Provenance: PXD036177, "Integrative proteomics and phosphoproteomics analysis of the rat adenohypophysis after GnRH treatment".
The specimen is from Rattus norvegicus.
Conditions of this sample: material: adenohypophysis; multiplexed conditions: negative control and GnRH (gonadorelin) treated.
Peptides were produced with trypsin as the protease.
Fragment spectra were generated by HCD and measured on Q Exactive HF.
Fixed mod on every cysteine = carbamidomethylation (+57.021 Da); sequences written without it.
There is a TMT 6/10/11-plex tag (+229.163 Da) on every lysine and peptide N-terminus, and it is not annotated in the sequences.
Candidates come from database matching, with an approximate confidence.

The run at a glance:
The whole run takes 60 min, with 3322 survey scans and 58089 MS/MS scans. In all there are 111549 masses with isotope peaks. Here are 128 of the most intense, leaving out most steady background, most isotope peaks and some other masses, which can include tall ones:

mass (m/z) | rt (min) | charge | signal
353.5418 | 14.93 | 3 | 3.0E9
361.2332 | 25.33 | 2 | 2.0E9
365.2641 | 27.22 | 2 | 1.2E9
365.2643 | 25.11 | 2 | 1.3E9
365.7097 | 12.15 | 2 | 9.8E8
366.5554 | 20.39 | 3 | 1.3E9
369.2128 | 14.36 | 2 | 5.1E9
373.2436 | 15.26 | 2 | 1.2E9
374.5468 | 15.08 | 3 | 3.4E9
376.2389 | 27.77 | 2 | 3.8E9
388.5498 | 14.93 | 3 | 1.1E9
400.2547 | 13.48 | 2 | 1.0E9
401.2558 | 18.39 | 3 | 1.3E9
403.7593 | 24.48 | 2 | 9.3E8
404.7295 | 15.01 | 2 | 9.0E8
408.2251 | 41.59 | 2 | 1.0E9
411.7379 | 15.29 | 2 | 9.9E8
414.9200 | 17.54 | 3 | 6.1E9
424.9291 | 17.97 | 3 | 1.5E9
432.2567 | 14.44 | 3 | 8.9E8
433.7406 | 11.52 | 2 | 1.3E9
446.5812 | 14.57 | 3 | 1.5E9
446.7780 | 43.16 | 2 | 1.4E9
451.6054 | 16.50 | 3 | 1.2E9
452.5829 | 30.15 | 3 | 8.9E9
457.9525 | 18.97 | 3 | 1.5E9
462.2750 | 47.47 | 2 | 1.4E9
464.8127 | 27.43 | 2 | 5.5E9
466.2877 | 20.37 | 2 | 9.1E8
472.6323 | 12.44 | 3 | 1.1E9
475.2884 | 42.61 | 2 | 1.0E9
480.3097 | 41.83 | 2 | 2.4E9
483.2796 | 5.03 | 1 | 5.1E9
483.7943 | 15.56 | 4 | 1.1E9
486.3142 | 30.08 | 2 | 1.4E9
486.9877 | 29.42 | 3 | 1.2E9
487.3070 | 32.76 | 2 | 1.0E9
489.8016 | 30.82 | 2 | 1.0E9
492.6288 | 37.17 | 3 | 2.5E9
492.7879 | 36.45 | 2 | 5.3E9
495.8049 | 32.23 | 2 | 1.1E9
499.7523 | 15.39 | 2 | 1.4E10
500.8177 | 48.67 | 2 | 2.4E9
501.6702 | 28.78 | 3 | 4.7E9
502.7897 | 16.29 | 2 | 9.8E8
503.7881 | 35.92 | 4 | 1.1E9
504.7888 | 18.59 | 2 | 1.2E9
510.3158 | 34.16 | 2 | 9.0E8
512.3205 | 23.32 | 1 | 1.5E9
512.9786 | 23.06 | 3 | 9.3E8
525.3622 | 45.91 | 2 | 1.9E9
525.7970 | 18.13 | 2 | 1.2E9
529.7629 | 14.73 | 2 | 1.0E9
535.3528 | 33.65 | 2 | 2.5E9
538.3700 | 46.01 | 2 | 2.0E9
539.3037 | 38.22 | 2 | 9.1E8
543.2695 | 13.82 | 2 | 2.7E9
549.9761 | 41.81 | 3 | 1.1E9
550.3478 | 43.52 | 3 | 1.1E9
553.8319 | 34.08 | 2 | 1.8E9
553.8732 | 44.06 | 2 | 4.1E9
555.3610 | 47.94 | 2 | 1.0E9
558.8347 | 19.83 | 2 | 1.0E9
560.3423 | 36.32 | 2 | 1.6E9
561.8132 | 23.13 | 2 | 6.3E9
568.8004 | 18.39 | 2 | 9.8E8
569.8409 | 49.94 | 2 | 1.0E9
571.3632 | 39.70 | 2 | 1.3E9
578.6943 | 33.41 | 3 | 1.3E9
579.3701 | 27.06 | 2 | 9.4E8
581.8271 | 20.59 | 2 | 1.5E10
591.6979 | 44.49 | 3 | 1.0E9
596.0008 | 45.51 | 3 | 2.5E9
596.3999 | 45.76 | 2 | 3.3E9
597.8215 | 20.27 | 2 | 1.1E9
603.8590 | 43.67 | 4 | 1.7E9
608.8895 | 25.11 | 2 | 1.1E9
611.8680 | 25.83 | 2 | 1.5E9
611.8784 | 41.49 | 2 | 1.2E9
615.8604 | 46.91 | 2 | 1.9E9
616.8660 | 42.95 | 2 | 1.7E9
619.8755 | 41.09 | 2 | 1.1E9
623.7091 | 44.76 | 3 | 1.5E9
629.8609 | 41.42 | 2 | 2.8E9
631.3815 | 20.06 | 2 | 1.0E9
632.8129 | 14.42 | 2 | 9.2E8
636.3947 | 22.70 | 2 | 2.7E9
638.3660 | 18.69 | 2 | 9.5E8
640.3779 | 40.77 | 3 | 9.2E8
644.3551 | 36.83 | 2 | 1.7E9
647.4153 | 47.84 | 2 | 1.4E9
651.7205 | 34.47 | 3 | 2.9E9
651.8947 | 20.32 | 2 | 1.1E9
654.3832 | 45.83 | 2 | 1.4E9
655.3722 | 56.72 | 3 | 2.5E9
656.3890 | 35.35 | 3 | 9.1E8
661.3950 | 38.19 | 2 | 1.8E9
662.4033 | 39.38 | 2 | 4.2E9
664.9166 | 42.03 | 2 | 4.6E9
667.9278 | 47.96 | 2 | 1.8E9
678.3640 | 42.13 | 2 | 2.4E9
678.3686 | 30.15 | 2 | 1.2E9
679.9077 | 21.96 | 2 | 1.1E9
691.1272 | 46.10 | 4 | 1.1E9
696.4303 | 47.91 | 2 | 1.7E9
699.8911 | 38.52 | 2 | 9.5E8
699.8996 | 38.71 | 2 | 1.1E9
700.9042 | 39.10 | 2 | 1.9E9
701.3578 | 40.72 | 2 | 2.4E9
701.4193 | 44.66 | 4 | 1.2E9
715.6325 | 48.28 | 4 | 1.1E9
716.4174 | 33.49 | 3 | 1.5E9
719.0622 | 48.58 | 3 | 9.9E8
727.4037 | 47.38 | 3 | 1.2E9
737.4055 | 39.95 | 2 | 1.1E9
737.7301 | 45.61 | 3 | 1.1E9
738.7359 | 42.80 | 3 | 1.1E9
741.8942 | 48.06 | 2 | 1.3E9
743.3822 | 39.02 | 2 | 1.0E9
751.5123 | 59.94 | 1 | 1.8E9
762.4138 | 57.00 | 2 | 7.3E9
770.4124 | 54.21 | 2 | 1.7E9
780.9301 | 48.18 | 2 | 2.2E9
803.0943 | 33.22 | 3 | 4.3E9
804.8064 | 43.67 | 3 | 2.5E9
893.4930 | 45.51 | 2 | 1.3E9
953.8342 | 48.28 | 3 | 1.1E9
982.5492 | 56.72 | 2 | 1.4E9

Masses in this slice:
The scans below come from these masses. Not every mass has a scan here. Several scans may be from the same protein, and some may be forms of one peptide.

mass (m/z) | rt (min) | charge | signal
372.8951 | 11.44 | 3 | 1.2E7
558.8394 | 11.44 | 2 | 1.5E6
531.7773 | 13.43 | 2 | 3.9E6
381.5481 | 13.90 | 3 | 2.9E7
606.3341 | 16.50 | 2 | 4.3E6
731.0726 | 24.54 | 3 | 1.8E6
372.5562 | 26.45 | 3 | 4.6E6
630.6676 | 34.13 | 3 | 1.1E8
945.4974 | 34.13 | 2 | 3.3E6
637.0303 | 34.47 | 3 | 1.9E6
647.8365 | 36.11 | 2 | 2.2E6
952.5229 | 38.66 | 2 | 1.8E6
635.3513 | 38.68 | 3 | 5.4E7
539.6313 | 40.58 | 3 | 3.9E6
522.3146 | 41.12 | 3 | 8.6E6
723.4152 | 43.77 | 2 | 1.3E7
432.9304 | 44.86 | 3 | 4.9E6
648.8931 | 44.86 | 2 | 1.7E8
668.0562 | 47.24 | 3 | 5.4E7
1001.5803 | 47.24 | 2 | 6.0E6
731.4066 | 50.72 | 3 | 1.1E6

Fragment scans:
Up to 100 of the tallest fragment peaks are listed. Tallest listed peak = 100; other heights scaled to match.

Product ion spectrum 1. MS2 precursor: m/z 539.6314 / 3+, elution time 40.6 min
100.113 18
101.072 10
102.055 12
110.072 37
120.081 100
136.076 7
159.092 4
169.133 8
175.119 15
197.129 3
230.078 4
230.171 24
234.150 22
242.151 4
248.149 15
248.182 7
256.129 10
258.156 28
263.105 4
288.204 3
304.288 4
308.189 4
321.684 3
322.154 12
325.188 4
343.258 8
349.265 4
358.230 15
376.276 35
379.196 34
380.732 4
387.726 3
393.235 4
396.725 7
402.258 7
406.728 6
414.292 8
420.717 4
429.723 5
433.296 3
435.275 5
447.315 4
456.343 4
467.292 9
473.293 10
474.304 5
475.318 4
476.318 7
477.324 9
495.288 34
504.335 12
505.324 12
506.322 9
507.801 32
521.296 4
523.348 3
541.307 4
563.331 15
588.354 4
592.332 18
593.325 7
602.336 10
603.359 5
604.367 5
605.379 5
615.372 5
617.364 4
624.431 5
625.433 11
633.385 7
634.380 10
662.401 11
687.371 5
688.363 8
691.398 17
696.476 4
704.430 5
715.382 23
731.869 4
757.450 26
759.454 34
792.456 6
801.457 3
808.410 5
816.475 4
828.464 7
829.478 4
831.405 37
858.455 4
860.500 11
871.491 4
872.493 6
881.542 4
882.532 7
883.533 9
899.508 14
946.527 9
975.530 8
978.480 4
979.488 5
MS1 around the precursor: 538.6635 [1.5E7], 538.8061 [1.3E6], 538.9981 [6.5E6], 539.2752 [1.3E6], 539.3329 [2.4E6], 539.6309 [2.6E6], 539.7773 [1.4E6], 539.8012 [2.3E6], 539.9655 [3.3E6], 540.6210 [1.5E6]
Rank 1: AGHFDTPVQFLR - very strong, 99%
Source protein: Hdc homolog, cell cycle regulator (Heca, F1M590)
Fragment annotation: 175.119 = y1, 288.204 = y2, 435.275 = y3, 563.331 = y4, 662.401 = y5, 759.454 = y6, 860.500 = y7, 975.530 = y8, 358.230 = b2, 495.288 = b3, 248.149 = b3^2, 321.684 = b4^2, 379.196 = b5^2, 429.723 = b6^2, 420.717 = b6-H2O^2, 467.292 = a3, 325.188 = int(PVQ), 101.072 = immonium Q, 110.072 = immonium H, 120.081 = immonium F, 230.171 = cleaved tag

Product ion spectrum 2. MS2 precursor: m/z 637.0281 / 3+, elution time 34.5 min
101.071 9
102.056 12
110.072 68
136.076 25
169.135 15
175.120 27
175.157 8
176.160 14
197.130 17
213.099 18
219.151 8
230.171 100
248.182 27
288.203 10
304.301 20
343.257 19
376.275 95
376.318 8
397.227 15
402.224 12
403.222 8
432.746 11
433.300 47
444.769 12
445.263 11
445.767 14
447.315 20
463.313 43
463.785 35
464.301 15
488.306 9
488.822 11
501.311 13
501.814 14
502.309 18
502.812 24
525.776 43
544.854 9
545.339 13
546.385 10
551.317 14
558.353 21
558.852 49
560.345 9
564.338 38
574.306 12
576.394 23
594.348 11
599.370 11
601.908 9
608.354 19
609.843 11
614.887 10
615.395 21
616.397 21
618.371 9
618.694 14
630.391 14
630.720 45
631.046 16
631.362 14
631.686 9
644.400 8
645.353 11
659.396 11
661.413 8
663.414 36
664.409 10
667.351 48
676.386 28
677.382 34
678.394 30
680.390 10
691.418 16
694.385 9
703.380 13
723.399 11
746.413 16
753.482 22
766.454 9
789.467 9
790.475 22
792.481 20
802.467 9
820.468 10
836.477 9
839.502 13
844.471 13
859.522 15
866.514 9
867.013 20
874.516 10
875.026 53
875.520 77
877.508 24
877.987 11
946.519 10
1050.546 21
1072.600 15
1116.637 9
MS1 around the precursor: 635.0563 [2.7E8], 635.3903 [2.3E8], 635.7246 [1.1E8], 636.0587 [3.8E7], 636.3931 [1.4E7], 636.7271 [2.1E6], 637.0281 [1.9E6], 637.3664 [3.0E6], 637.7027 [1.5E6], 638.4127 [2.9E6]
Rank 1: PSHLEAADPVVMGK - very strong, 99%
Source protein: 2-oxoglutarate dehydrogenase complex component E1 (Ogdh, Q5XI78)
Fragment annotation: 376.275 = y1, 433.300 = y2, 564.338 = y3, 663.414 = y4, 859.522 = y6, 1116.637 = y9, 551.317 = b3, 664.409 = b4, 397.227 = b5^2, 432.746 = b6^2, 1050.546 = b8, 525.776 = b8^2, 574.306 = b9^2, 631.362 = prec-NH3^3, 102.056 = immonium E, 110.072 = immonium H, 230.171 = cleaved tag

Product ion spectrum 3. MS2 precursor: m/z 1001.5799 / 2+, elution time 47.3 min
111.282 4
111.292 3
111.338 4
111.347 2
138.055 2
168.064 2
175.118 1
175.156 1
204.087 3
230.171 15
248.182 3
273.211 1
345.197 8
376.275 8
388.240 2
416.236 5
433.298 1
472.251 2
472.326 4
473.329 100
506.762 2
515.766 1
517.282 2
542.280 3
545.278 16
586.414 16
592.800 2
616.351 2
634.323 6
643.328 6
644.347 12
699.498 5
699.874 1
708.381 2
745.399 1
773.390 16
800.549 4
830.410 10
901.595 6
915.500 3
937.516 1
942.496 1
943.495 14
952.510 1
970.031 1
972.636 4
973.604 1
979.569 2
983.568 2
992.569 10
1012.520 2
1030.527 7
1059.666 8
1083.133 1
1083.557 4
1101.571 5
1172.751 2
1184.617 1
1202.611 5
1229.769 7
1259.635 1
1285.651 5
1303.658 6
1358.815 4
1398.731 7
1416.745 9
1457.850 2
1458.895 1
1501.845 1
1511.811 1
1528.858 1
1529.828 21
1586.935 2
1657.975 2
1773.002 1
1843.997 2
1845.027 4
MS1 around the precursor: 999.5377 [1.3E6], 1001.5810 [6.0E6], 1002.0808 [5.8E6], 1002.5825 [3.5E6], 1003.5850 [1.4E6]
Rank 1: DAEVEGLSATTLLPK - very strong, 99%
Source protein: Prenylated Rab acceptor protein 1 (Rabac1, O35394)
Fragment annotation: 376.275 = y1, 473.329 = y2, 586.414 = y3, 699.498 = y4, 800.549 = y5, 901.595 = y6, 972.636 = y7, 1059.666 = y8, 1172.751 = y9, 1229.769 = y10, 1358.815 = y11, 1586.935 = y13, 1657.975 = y14, 345.197 = b1, 416.236 = b2, 545.278 = b3, 644.347 = b4, 773.390 = b5, 830.410 = b6, 943.495 = b7, 1030.527 = b8, 1101.571 = b9, 1202.611 = b10, 1303.658 = b11, 1416.745 = b12, 1529.828 = b13, 1012.520 = b8-H2O, 1083.557 = b9-H2O, 1285.651 = b11-H2O, 1398.731 = b12-H2O, 1511.811 = b13-H2O, 388.240 = a2, 517.282 = a3, 616.351 = a4, 745.399 = a5, 915.500 = a7, 992.569 = prec-H2O^2, 230.171 = cleaved tag

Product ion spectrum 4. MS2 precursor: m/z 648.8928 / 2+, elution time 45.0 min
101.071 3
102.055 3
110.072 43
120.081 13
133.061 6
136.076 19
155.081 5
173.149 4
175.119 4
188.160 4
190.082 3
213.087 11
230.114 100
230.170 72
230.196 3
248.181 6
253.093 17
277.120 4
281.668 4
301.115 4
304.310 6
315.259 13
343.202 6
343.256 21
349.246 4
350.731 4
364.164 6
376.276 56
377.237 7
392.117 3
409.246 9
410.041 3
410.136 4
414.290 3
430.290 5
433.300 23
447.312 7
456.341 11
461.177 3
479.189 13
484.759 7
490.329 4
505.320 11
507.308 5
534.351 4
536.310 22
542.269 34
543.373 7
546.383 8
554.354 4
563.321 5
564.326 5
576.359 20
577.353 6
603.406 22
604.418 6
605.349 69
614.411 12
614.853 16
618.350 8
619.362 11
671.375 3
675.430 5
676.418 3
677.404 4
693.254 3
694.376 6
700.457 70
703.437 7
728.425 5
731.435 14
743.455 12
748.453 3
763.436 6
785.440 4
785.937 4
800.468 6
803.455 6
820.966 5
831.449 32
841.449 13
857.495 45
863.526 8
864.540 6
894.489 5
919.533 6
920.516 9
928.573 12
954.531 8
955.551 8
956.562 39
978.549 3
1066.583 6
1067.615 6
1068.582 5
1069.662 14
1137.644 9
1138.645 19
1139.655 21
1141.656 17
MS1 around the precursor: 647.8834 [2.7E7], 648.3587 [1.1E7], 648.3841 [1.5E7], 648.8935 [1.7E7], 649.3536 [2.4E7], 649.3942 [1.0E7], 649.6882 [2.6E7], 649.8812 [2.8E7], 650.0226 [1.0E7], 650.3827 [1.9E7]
Rank 1: LLFCTGK - weak, 55%; LIFCTGK - weak, 45%
Leucine and isoleucine cannot be told apart here.
Source protein: 2-oxoglutarate dehydrogenase complex component E1 (Ogdh, Q5XI78) (or a close relative)
Fragment annotation (first sequence): 376.276 = y1, 433.300 = y2, 534.351 = y3, 694.376 = y4, 841.449 = y5, 954.531 = y6, 343.256 = b1, 456.341 = b2, 603.406 = b3, 763.436 = b4, 315.259 = a1, 120.081 = immonium F, 230.170 = cleaved tag

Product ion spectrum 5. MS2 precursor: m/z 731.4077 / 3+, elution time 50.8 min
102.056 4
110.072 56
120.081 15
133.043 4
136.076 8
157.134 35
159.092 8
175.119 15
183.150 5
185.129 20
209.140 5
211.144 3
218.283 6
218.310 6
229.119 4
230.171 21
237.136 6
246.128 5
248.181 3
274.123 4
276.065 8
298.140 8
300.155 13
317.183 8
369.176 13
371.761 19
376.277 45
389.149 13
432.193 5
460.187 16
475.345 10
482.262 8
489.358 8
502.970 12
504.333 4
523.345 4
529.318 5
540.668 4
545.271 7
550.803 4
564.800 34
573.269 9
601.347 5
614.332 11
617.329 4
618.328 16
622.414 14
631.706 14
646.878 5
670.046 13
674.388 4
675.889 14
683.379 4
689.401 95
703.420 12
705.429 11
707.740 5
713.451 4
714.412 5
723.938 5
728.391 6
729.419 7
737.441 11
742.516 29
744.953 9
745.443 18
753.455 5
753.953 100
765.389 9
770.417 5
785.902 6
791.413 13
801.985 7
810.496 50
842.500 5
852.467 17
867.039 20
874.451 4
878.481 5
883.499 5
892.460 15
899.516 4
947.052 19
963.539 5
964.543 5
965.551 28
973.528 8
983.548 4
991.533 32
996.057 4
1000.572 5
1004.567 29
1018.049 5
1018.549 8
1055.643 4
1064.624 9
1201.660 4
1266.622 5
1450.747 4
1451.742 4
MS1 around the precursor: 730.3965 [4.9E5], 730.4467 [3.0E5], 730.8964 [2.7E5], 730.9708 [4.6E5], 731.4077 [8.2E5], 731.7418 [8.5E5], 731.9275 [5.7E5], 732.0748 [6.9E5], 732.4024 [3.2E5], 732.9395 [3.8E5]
Rank 1: GLEFDTVHVLDDFVK - very strong, 99%
Source protein: F-box DNA helicase 1 (Fbh1, A6JLR6)
Fragment annotation: 376.277 = y1, 475.345 = y2, 622.414 = y3, 737.441 = y4, 852.467 = y5, 965.551 = y6, 1064.624 = y7, 601.347 = y8^2, 529.318 = b3, 791.413 = b5, 892.460 = b6, 991.533 = b7, 564.800 = b8^2, 614.332 = b9^2, 728.391 = b11^2, 785.902 = b12^2, 874.451 = b6-H2O, 973.528 = b7-H2O, 963.539 = a7, 102.056 = immonium E, 110.072 = immonium H, 120.081 = immonium F, 230.171 = cleaved tag, 964.543 = a7 isotope

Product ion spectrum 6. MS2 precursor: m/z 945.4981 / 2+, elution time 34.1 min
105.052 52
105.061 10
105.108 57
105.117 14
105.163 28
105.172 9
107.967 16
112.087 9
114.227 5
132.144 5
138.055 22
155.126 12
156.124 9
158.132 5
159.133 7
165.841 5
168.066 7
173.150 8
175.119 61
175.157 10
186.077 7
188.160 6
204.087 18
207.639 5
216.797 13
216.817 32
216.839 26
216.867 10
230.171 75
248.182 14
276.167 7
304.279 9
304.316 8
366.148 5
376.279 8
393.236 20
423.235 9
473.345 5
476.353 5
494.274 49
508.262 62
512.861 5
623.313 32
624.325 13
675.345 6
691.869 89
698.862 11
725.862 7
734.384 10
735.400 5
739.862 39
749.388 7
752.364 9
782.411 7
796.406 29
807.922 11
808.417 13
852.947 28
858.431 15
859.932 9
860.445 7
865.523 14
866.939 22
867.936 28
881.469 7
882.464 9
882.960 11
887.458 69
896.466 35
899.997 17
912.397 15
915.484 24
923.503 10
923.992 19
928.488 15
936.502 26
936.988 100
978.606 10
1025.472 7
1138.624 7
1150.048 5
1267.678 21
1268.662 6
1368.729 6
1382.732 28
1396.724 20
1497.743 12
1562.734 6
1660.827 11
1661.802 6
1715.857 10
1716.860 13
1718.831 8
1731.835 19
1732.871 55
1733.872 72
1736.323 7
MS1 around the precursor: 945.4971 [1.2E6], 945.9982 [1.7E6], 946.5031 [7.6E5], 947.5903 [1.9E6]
Rank 1: YDKICEEAFTR - very strong, 99%
Source protein: 2-oxoglutarate dehydrogenase complex component E1 (Ogdh, Q5XI78)
Fragment annotation: 175.119 = y1, 276.167 = y2, 423.235 = y3, 494.274 = y4, 623.313 = y5, 752.364 = y6, 912.397 = y7, 1025.472 = y8, 1382.732 = y9, 691.869 = y9^2, 1497.743 = y10, 749.388 = y10^2, 393.236 = b1, 508.262 = b2, 865.523 = b3, 978.606 = b4, 1138.624 = b5, 1267.678 = b6, 1396.724 = b7, 698.862 = b7^2, 734.384 = b8^2, 807.922 = b9^2, 1715.857 = b10, 858.431 = b10^2, 725.862 = b8-NH3^2, 1368.729 = a7, 936.502 = prec-H2O^2, 936.988 = prec-NH3^2, 112.087 = immonium R-NH3, 230.171 = cleaved tag, 808.417 = b9^2 isotope, 1716.860 = b10 isotope

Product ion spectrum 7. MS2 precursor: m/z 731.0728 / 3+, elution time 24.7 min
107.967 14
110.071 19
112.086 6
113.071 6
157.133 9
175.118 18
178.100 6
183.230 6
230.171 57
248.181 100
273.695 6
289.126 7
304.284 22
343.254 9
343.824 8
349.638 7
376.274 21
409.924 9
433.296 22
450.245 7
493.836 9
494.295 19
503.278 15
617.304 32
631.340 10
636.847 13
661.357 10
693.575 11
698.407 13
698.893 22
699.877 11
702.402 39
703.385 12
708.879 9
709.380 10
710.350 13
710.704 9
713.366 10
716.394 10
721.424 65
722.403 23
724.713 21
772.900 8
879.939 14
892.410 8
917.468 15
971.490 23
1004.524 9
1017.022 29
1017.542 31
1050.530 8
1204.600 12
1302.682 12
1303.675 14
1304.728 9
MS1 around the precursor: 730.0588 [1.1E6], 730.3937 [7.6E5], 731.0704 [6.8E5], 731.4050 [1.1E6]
Rank 1: unknown

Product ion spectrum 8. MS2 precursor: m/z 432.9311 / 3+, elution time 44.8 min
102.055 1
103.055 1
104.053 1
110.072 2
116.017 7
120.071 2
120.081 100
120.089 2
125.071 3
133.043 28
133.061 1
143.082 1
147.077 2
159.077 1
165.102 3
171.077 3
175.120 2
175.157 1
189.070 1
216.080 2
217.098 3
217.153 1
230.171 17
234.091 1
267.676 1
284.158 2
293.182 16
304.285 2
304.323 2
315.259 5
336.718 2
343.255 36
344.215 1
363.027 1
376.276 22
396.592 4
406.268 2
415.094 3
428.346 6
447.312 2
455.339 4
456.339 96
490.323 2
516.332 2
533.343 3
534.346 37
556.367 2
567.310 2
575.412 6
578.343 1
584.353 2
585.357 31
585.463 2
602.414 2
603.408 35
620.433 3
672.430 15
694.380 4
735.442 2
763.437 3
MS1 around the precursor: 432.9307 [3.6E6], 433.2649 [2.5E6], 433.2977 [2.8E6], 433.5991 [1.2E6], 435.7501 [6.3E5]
Rank 1: LLFCTGK - weak, 55%; LIFCTGK - weak, 45%
Leucine and isoleucine cannot be told apart here.
Source protein: 2-oxoglutarate dehydrogenase complex component E1 (Ogdh, Q5XI78) (or a close relative)
Fragment annotation (first sequence): 376.276 = y1, 217.153 = y2^2, 534.346 = y3, 267.676 = y3^2, 694.380 = y4, 343.255 = b1, 456.339 = b2, 603.408 = b3, 763.437 = b4, 516.332 = y3-H2O, 315.259 = a1, 428.346 = a2, 575.412 = a3, 735.442 = a4, 159.077 = int(TG), 120.081 = immonium F, 133.043 = immonium C(cam), 230.171 = cleaved tag

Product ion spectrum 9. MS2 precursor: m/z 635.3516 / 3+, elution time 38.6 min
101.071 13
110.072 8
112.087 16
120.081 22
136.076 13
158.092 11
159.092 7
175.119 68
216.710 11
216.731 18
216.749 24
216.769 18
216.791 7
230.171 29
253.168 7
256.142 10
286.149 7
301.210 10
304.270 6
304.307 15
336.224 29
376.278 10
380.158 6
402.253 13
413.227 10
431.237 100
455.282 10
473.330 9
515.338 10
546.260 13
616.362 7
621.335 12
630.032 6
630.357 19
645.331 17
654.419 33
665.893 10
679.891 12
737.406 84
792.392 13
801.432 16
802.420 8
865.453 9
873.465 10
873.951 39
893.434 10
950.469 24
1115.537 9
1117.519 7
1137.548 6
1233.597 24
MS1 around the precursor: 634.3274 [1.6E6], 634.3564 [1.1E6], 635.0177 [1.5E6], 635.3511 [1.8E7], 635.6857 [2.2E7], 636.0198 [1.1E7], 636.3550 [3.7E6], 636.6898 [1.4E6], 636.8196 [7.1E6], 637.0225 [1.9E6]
Rank 1: ATIRPWGTFVDQQR - very strong, 99%
Source protein: Prenylated Rab acceptor protein 1 (Rabac1, O35394)
Fragment annotation: 175.119 = y1, 431.237 = y3, 546.260 = y4, 645.331 = y5, 792.392 = y6, 893.434 = y7, 950.469 = y8, 1233.597 = y10, 802.420 = y13^2, 301.210 = b1, 402.253 = b2, 515.338 = b3, 336.224 = b4^2, 630.357 = b9^2, 679.891 = b10^2, 737.406 = b11^2, 801.432 = b12^2, 865.453 = b13^2, 158.092 = y1-NH3, 286.149 = y2-NH3, 413.227 = y3-H2O, 654.419 = b4-NH3, 101.071 = immonium Q, 112.087 = immonium R-NH3, 120.081 = immonium F, 159.092 = immonium W, 230.171 = cleaved tag

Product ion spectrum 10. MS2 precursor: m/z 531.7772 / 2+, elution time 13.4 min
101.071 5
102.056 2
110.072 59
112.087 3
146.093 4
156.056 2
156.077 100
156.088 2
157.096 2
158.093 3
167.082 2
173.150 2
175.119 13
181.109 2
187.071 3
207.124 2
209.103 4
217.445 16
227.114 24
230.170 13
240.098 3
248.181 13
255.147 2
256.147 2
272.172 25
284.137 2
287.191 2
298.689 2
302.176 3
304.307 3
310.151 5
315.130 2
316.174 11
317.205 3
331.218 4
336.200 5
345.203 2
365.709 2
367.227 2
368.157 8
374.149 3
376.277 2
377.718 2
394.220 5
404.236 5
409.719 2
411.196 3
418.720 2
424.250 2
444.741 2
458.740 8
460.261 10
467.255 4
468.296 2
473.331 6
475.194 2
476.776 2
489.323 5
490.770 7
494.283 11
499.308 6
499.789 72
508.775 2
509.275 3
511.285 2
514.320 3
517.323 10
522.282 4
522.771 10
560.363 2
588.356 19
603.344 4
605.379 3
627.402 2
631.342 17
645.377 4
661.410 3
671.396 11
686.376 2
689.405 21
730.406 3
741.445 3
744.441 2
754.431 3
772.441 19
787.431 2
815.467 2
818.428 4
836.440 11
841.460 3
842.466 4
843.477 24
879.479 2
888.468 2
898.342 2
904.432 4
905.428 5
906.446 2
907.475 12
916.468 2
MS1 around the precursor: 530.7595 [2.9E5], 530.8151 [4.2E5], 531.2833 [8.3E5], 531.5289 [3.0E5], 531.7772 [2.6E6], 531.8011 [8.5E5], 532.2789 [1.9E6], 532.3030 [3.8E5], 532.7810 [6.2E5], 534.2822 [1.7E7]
Rank 1: SSLATM[+15.9949]AH - very strong, 99%
Source protein: 2-oxoglutarate dehydrogenase complex component E1 (Ogdh, Q5XI78)
Fragment annotation: 156.077 = y1, 227.114 = y2, 374.149 = y3, 475.194 = y4, 317.205 = b1, 404.236 = b2, 517.323 = b3, 588.356 = b4, 689.405 = b5, 836.440 = b6, 907.475 = b7, 209.103 = y2-H2O, 310.151 = y3-CH4SO, 411.196 = y4-CH4SO, 499.308 = b3-H2O, 671.396 = b5-H2O, 772.441 = b6-CH4SO, 818.428 = b6-H2O, 843.477 = b7-CH4SO, 489.323 = a3, 560.363 = a4, 661.410 = a5, 879.479 = a7, 522.771 = prec-H2O^2, 110.072 = immonium H, 230.170 = cleaved tag

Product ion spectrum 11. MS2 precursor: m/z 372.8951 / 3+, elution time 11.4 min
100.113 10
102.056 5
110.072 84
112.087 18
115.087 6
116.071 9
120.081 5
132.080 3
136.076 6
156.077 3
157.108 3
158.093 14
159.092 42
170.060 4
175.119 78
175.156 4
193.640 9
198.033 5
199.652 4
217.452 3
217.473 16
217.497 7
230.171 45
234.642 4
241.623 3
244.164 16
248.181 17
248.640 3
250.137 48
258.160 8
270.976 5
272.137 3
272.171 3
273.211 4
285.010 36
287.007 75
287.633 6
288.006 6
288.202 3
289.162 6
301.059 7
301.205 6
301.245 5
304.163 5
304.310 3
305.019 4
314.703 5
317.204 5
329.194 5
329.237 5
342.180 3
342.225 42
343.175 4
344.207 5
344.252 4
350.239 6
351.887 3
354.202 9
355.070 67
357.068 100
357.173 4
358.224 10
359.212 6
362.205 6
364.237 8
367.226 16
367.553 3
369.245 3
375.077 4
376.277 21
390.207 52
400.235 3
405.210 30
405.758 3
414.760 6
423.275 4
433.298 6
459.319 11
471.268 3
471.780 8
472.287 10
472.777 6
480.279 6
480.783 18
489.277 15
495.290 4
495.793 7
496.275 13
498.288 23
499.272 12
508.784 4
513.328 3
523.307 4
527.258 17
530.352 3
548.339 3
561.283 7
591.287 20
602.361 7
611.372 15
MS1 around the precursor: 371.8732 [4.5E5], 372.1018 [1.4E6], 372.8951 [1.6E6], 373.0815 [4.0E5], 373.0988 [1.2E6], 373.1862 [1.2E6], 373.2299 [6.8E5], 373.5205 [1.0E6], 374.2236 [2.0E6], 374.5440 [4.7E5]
Rank 1: RELVTNR - very strong, 99%
Source protein: 2-oxoglutarate dehydrogenase complex component E1 (Ogdh, Q5XI78)
Fragment annotation: 175.119 = y1, 289.162 = y2, 390.207 = y3, 489.277 = y4, 602.361 = y5, 193.640 = b1^2, 258.160 = b2^2, 314.703 = b3^2, 364.237 = b4^2, 414.760 = b5^2, 471.780 = b6^2, 157.108 = y1-H2O, 158.093 = y1-NH3, 272.137 = y2-NH3, 471.268 = y4-H2O, 498.288 = b2-NH3, 611.372 = b3-NH3, 405.758 = b5-H2O^2, 102.056 = immonium E, 112.087 = immonium R-NH3, 230.171 = cleaved tag

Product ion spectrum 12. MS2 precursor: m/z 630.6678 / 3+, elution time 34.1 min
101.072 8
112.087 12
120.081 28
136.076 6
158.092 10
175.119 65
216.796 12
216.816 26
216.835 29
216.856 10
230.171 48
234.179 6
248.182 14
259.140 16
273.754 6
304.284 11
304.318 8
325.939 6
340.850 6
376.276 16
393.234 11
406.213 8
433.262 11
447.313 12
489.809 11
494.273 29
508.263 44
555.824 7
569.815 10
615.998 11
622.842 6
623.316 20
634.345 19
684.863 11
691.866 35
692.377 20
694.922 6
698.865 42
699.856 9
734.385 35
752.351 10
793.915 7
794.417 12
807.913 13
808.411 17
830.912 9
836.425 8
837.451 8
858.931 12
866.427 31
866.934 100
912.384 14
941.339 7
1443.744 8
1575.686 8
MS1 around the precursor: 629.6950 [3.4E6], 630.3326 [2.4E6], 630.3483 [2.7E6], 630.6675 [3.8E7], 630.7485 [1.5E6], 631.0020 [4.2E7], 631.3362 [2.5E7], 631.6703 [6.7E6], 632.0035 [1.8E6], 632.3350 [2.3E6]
Same neutral mass as scan 6, in a different charge state and at about the same time. The peaks in common include that scan's b8^2, b9^2, y1, y4, y5, y6, y7 and y9^2.
Rank 1: YDKICEEAFTR - very strong, 99%
Source protein: 2-oxoglutarate dehydrogenase complex component E1 (Ogdh, Q5XI78)
Fragment annotation: 175.119 = y1, 494.273 = y4, 623.316 = y5, 752.351 = y6, 912.384 = y7, 691.866 = y9^2, 393.234 = b1, 508.263 = b2, 433.262 = b3^2, 489.809 = b4^2, 569.815 = b5^2, 634.345 = b6^2, 698.865 = b7^2, 734.385 = b8^2, 807.913 = b9^2, 158.092 = y1-NH3, 259.140 = y2-NH3, 406.213 = y3-NH3, 112.087 = immonium R-NH3, 120.081 = immonium F, 136.076 = immonium Y, 230.171 = cleaved tag, 808.411 = b9^2 isotope

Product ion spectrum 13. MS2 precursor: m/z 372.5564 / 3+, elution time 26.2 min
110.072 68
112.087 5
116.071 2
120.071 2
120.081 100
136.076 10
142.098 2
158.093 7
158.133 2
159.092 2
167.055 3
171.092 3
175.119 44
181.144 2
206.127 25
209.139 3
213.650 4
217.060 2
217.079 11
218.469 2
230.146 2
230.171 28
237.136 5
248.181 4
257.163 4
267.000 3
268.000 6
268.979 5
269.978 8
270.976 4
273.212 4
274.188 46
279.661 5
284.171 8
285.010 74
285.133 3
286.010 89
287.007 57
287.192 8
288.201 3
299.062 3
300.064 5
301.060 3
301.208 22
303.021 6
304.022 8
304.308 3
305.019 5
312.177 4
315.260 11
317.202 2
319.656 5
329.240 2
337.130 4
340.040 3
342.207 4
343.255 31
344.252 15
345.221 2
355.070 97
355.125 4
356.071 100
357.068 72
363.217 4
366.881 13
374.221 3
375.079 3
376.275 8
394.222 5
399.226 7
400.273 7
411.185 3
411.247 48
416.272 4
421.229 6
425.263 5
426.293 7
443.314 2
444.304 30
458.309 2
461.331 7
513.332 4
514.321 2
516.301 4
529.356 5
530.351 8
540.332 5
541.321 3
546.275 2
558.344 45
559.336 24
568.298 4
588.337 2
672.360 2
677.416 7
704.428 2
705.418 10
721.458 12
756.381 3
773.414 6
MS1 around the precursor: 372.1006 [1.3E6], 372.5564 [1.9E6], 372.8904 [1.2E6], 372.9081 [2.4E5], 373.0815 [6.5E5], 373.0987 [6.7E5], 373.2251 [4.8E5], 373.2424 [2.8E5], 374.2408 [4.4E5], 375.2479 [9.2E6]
Rank 1: LTNFHVR - weak, 40%; LNTFHVR - very weak, 35%; another sequence or form - very weak, 25%
The peaks leave doubt about the order of one residue pair.
Fragment annotation (first sequence): 175.119 = y1, 274.188 = y2, 411.247 = y3, 206.127 = y3^2, 279.661 = y4^2, 672.360 = y5, 773.414 = y6, 343.255 = b1, 444.304 = b2, 558.344 = b3, 705.418 = b4, 158.093 = y1-NH3, 257.163 = y2-NH3, 394.222 = y3-NH3, 756.381 = y6-NH3, 426.293 = b2-H2O, 540.332 = b3-H2O, 541.321 = b3-NH3, 315.260 = a1, 530.351 = a3, 677.416 = a4, 366.881 = prec-NH3^3, 110.072 = immonium H, 112.087 = immonium R-NH3, 120.081 = immonium F, 230.171 = cleaved tag

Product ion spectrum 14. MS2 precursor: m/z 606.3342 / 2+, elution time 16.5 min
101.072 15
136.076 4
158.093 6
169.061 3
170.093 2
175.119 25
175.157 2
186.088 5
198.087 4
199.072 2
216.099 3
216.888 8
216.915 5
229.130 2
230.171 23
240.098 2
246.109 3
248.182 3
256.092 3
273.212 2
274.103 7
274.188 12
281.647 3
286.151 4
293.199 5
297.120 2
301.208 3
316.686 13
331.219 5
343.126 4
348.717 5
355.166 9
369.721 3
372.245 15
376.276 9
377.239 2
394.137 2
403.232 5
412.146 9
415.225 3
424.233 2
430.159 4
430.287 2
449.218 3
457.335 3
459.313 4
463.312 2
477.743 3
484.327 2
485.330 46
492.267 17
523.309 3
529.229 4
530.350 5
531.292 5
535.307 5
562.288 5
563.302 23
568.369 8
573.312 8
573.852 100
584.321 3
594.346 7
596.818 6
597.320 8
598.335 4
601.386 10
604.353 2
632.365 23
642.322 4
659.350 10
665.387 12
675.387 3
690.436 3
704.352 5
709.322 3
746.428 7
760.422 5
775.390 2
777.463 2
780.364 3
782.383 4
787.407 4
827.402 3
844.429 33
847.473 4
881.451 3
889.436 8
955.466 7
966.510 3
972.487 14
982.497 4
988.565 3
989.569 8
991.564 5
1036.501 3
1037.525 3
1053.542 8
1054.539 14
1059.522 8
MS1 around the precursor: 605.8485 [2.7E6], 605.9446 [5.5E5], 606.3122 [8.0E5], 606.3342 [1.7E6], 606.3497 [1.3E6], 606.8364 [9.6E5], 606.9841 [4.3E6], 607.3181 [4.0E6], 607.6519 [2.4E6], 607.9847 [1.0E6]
Rank 1: TVSSAAYGAR - strong, 90%
Source protein: Hdc homolog, cell cycle regulator (Heca, F1M590)
Fragment annotation: 175.119 = y1, 782.383 = y8, 881.451 = y9, 331.219 = b1, 430.287 = b2, 604.353 = b4, 675.387 = b5, 746.428 = b6, 966.510 = b8, 158.093 = y1-NH3, 229.130 = y2-NH3, 286.151 = y3-NH3, 449.218 = y4-NH3, 136.076 = immonium Y, 230.171 = cleaved tag
Apparently also in the isolation window: AALM[+15.9949]QSQGQQQEVR [z=3] - 274.188 = y2, 372.245 = b2, 403.232 = y3, 485.330 = b3, 531.292 = y4, 632.365 = b4, 659.350 = y5, 760.422 = b5, 787.407 = y6, 844.429 = y7, 972.487 = y8, 1059.522 = y9

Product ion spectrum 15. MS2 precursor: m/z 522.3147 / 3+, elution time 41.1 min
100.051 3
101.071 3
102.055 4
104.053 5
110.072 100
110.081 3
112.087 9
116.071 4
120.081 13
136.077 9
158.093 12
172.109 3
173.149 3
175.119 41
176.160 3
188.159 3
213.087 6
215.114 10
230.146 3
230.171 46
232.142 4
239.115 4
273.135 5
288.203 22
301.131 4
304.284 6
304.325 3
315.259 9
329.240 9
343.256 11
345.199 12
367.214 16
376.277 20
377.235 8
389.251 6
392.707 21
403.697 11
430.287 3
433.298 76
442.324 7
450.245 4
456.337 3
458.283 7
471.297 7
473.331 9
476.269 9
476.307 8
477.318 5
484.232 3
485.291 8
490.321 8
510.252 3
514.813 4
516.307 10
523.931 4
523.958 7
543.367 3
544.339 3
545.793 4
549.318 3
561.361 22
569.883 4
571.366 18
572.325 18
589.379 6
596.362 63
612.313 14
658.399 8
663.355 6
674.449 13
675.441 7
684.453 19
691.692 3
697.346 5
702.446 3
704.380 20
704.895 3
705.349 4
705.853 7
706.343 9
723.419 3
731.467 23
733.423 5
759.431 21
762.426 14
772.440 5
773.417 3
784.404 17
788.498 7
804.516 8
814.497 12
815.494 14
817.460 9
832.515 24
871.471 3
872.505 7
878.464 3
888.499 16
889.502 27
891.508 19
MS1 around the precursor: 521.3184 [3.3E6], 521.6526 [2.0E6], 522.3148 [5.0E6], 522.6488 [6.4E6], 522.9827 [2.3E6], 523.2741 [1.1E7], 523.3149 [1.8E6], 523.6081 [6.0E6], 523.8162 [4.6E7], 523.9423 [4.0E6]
Rank 1: FLALGTHYGK - very strong, 99%
Source protein: Vacuolar protein sorting-associated protein 41 homolog (Vps41, A0A8I5ZWM9)
Fragment annotation: 376.277 = y1, 433.298 = y2, 596.362 = y3, 733.423 = y4, 367.214 = y4^2, 490.321 = b2, 561.361 = b3, 674.449 = b4, 731.467 = b5, 832.515 = b6, 485.291 = b7^2, 814.497 = b6-H2O, 804.516 = a6, 516.307 = prec-H2O^3, 110.072 = immonium H, 120.081 = immonium F, 136.077 = immonium Y, 230.171 = cleaved tag

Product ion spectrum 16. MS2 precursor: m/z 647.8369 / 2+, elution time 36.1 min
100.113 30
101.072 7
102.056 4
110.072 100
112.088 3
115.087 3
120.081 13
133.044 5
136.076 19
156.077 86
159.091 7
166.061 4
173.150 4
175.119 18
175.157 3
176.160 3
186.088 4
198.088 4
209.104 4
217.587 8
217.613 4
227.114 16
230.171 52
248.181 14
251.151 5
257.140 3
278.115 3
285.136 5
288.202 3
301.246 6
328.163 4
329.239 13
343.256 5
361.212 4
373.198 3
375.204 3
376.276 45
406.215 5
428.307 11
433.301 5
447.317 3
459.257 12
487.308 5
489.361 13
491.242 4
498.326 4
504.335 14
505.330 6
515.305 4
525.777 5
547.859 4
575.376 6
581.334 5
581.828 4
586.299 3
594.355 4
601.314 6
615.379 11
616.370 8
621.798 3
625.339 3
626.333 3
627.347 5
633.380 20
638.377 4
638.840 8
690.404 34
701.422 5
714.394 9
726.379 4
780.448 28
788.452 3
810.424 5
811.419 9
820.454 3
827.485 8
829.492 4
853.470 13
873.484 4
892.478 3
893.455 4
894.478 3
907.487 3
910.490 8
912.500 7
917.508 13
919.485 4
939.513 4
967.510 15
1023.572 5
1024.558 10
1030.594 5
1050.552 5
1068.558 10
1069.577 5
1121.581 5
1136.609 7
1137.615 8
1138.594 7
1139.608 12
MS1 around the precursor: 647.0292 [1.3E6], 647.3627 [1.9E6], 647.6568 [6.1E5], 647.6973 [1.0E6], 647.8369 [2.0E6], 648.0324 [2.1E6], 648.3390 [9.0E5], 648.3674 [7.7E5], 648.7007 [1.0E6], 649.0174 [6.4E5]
Rank 1: VVFDYNTAH - very strong, 99%
Source protein: E3 ubiquitin/ISG15 ligase TRIM25 (Trim25, Q6P7B3)
Fragment annotation: 156.077 = y1, 227.114 = y2, 328.163 = y3, 329.239 = b1, 428.307 = b2, 575.376 = b3, 690.404 = b4, 853.470 = b5, 967.510 = b6, 1068.558 = b7, 209.104 = y2-H2O, 1050.552 = b7-H2O, 1121.581 = b8-H2O, 301.246 = a1, 939.513 = a6, 110.072 = immonium H, 120.081 = immonium F, 136.076 = immonium Y, 230.171 = cleaved tag

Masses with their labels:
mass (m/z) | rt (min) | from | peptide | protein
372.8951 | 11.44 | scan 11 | RELVTNR | Ogdh
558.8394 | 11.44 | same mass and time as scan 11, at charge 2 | RELVTNR | Ogdh
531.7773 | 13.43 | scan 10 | SSLATM[+15.9949]AH | Ogdh
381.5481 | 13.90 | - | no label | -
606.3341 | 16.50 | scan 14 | TVSSAAYGAR | Heca
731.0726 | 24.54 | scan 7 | no label | -
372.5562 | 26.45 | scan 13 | LTNFHVR (only a guess) | -
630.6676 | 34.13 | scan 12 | YDKICEEAFTR | Ogdh
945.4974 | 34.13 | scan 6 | YDKICEEAFTR | Ogdh
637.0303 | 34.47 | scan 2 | PSHLEAADPVVMGK | Ogdh
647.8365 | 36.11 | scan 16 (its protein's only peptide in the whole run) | VVFDYNTAH | Trim25 (rests on one peptide)
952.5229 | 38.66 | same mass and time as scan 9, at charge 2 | ATIRPWGTFVDQQR | Rabac1
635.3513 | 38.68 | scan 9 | ATIRPWGTFVDQQR | Rabac1
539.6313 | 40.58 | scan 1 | AGHFDTPVQFLR | Heca
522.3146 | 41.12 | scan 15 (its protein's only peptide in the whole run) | FLALGTHYGK | Vps41 (rests on one peptide)
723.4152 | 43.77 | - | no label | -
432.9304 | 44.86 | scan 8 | LLFCTGK (I or L uncertain) | Ogdh (or a close relative)
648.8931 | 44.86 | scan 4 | LLFCTGK (I or L uncertain) | Ogdh (or a close relative)
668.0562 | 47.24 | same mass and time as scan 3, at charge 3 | DAEVEGLSATTLLPK | Rabac1
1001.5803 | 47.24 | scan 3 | DAEVEGLSATTLLPK | Rabac1
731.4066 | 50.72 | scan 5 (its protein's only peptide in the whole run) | GLEFDTVHVLDDFVK | Fbh1 (rests on one peptide)

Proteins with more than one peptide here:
- Scans 1 and 14: 2 peptides of Hdc homolog, cell cycle regulator (Heca, F1M590). These scans cover residues 254-263 and 334-345 of its 543 residues.
- Scans 2, 4, 6, 8, 10, 11 and 12: 5 peptides of 2-oxoglutarate dehydrogenase complex component E1 (Ogdh, Q5XI78). These scans cover residues 102-109, 374-387, 562-572, 643-649 and 901-907 of its 1023 residues. 1 of the peptides could also come from a close relative.
- Scans 3 and 9: 2 peptides of Prenylated Rab acceptor protein 1 (Rabac1, O35394). These scans cover residues 10-24 and 40-53 of its 185 residues.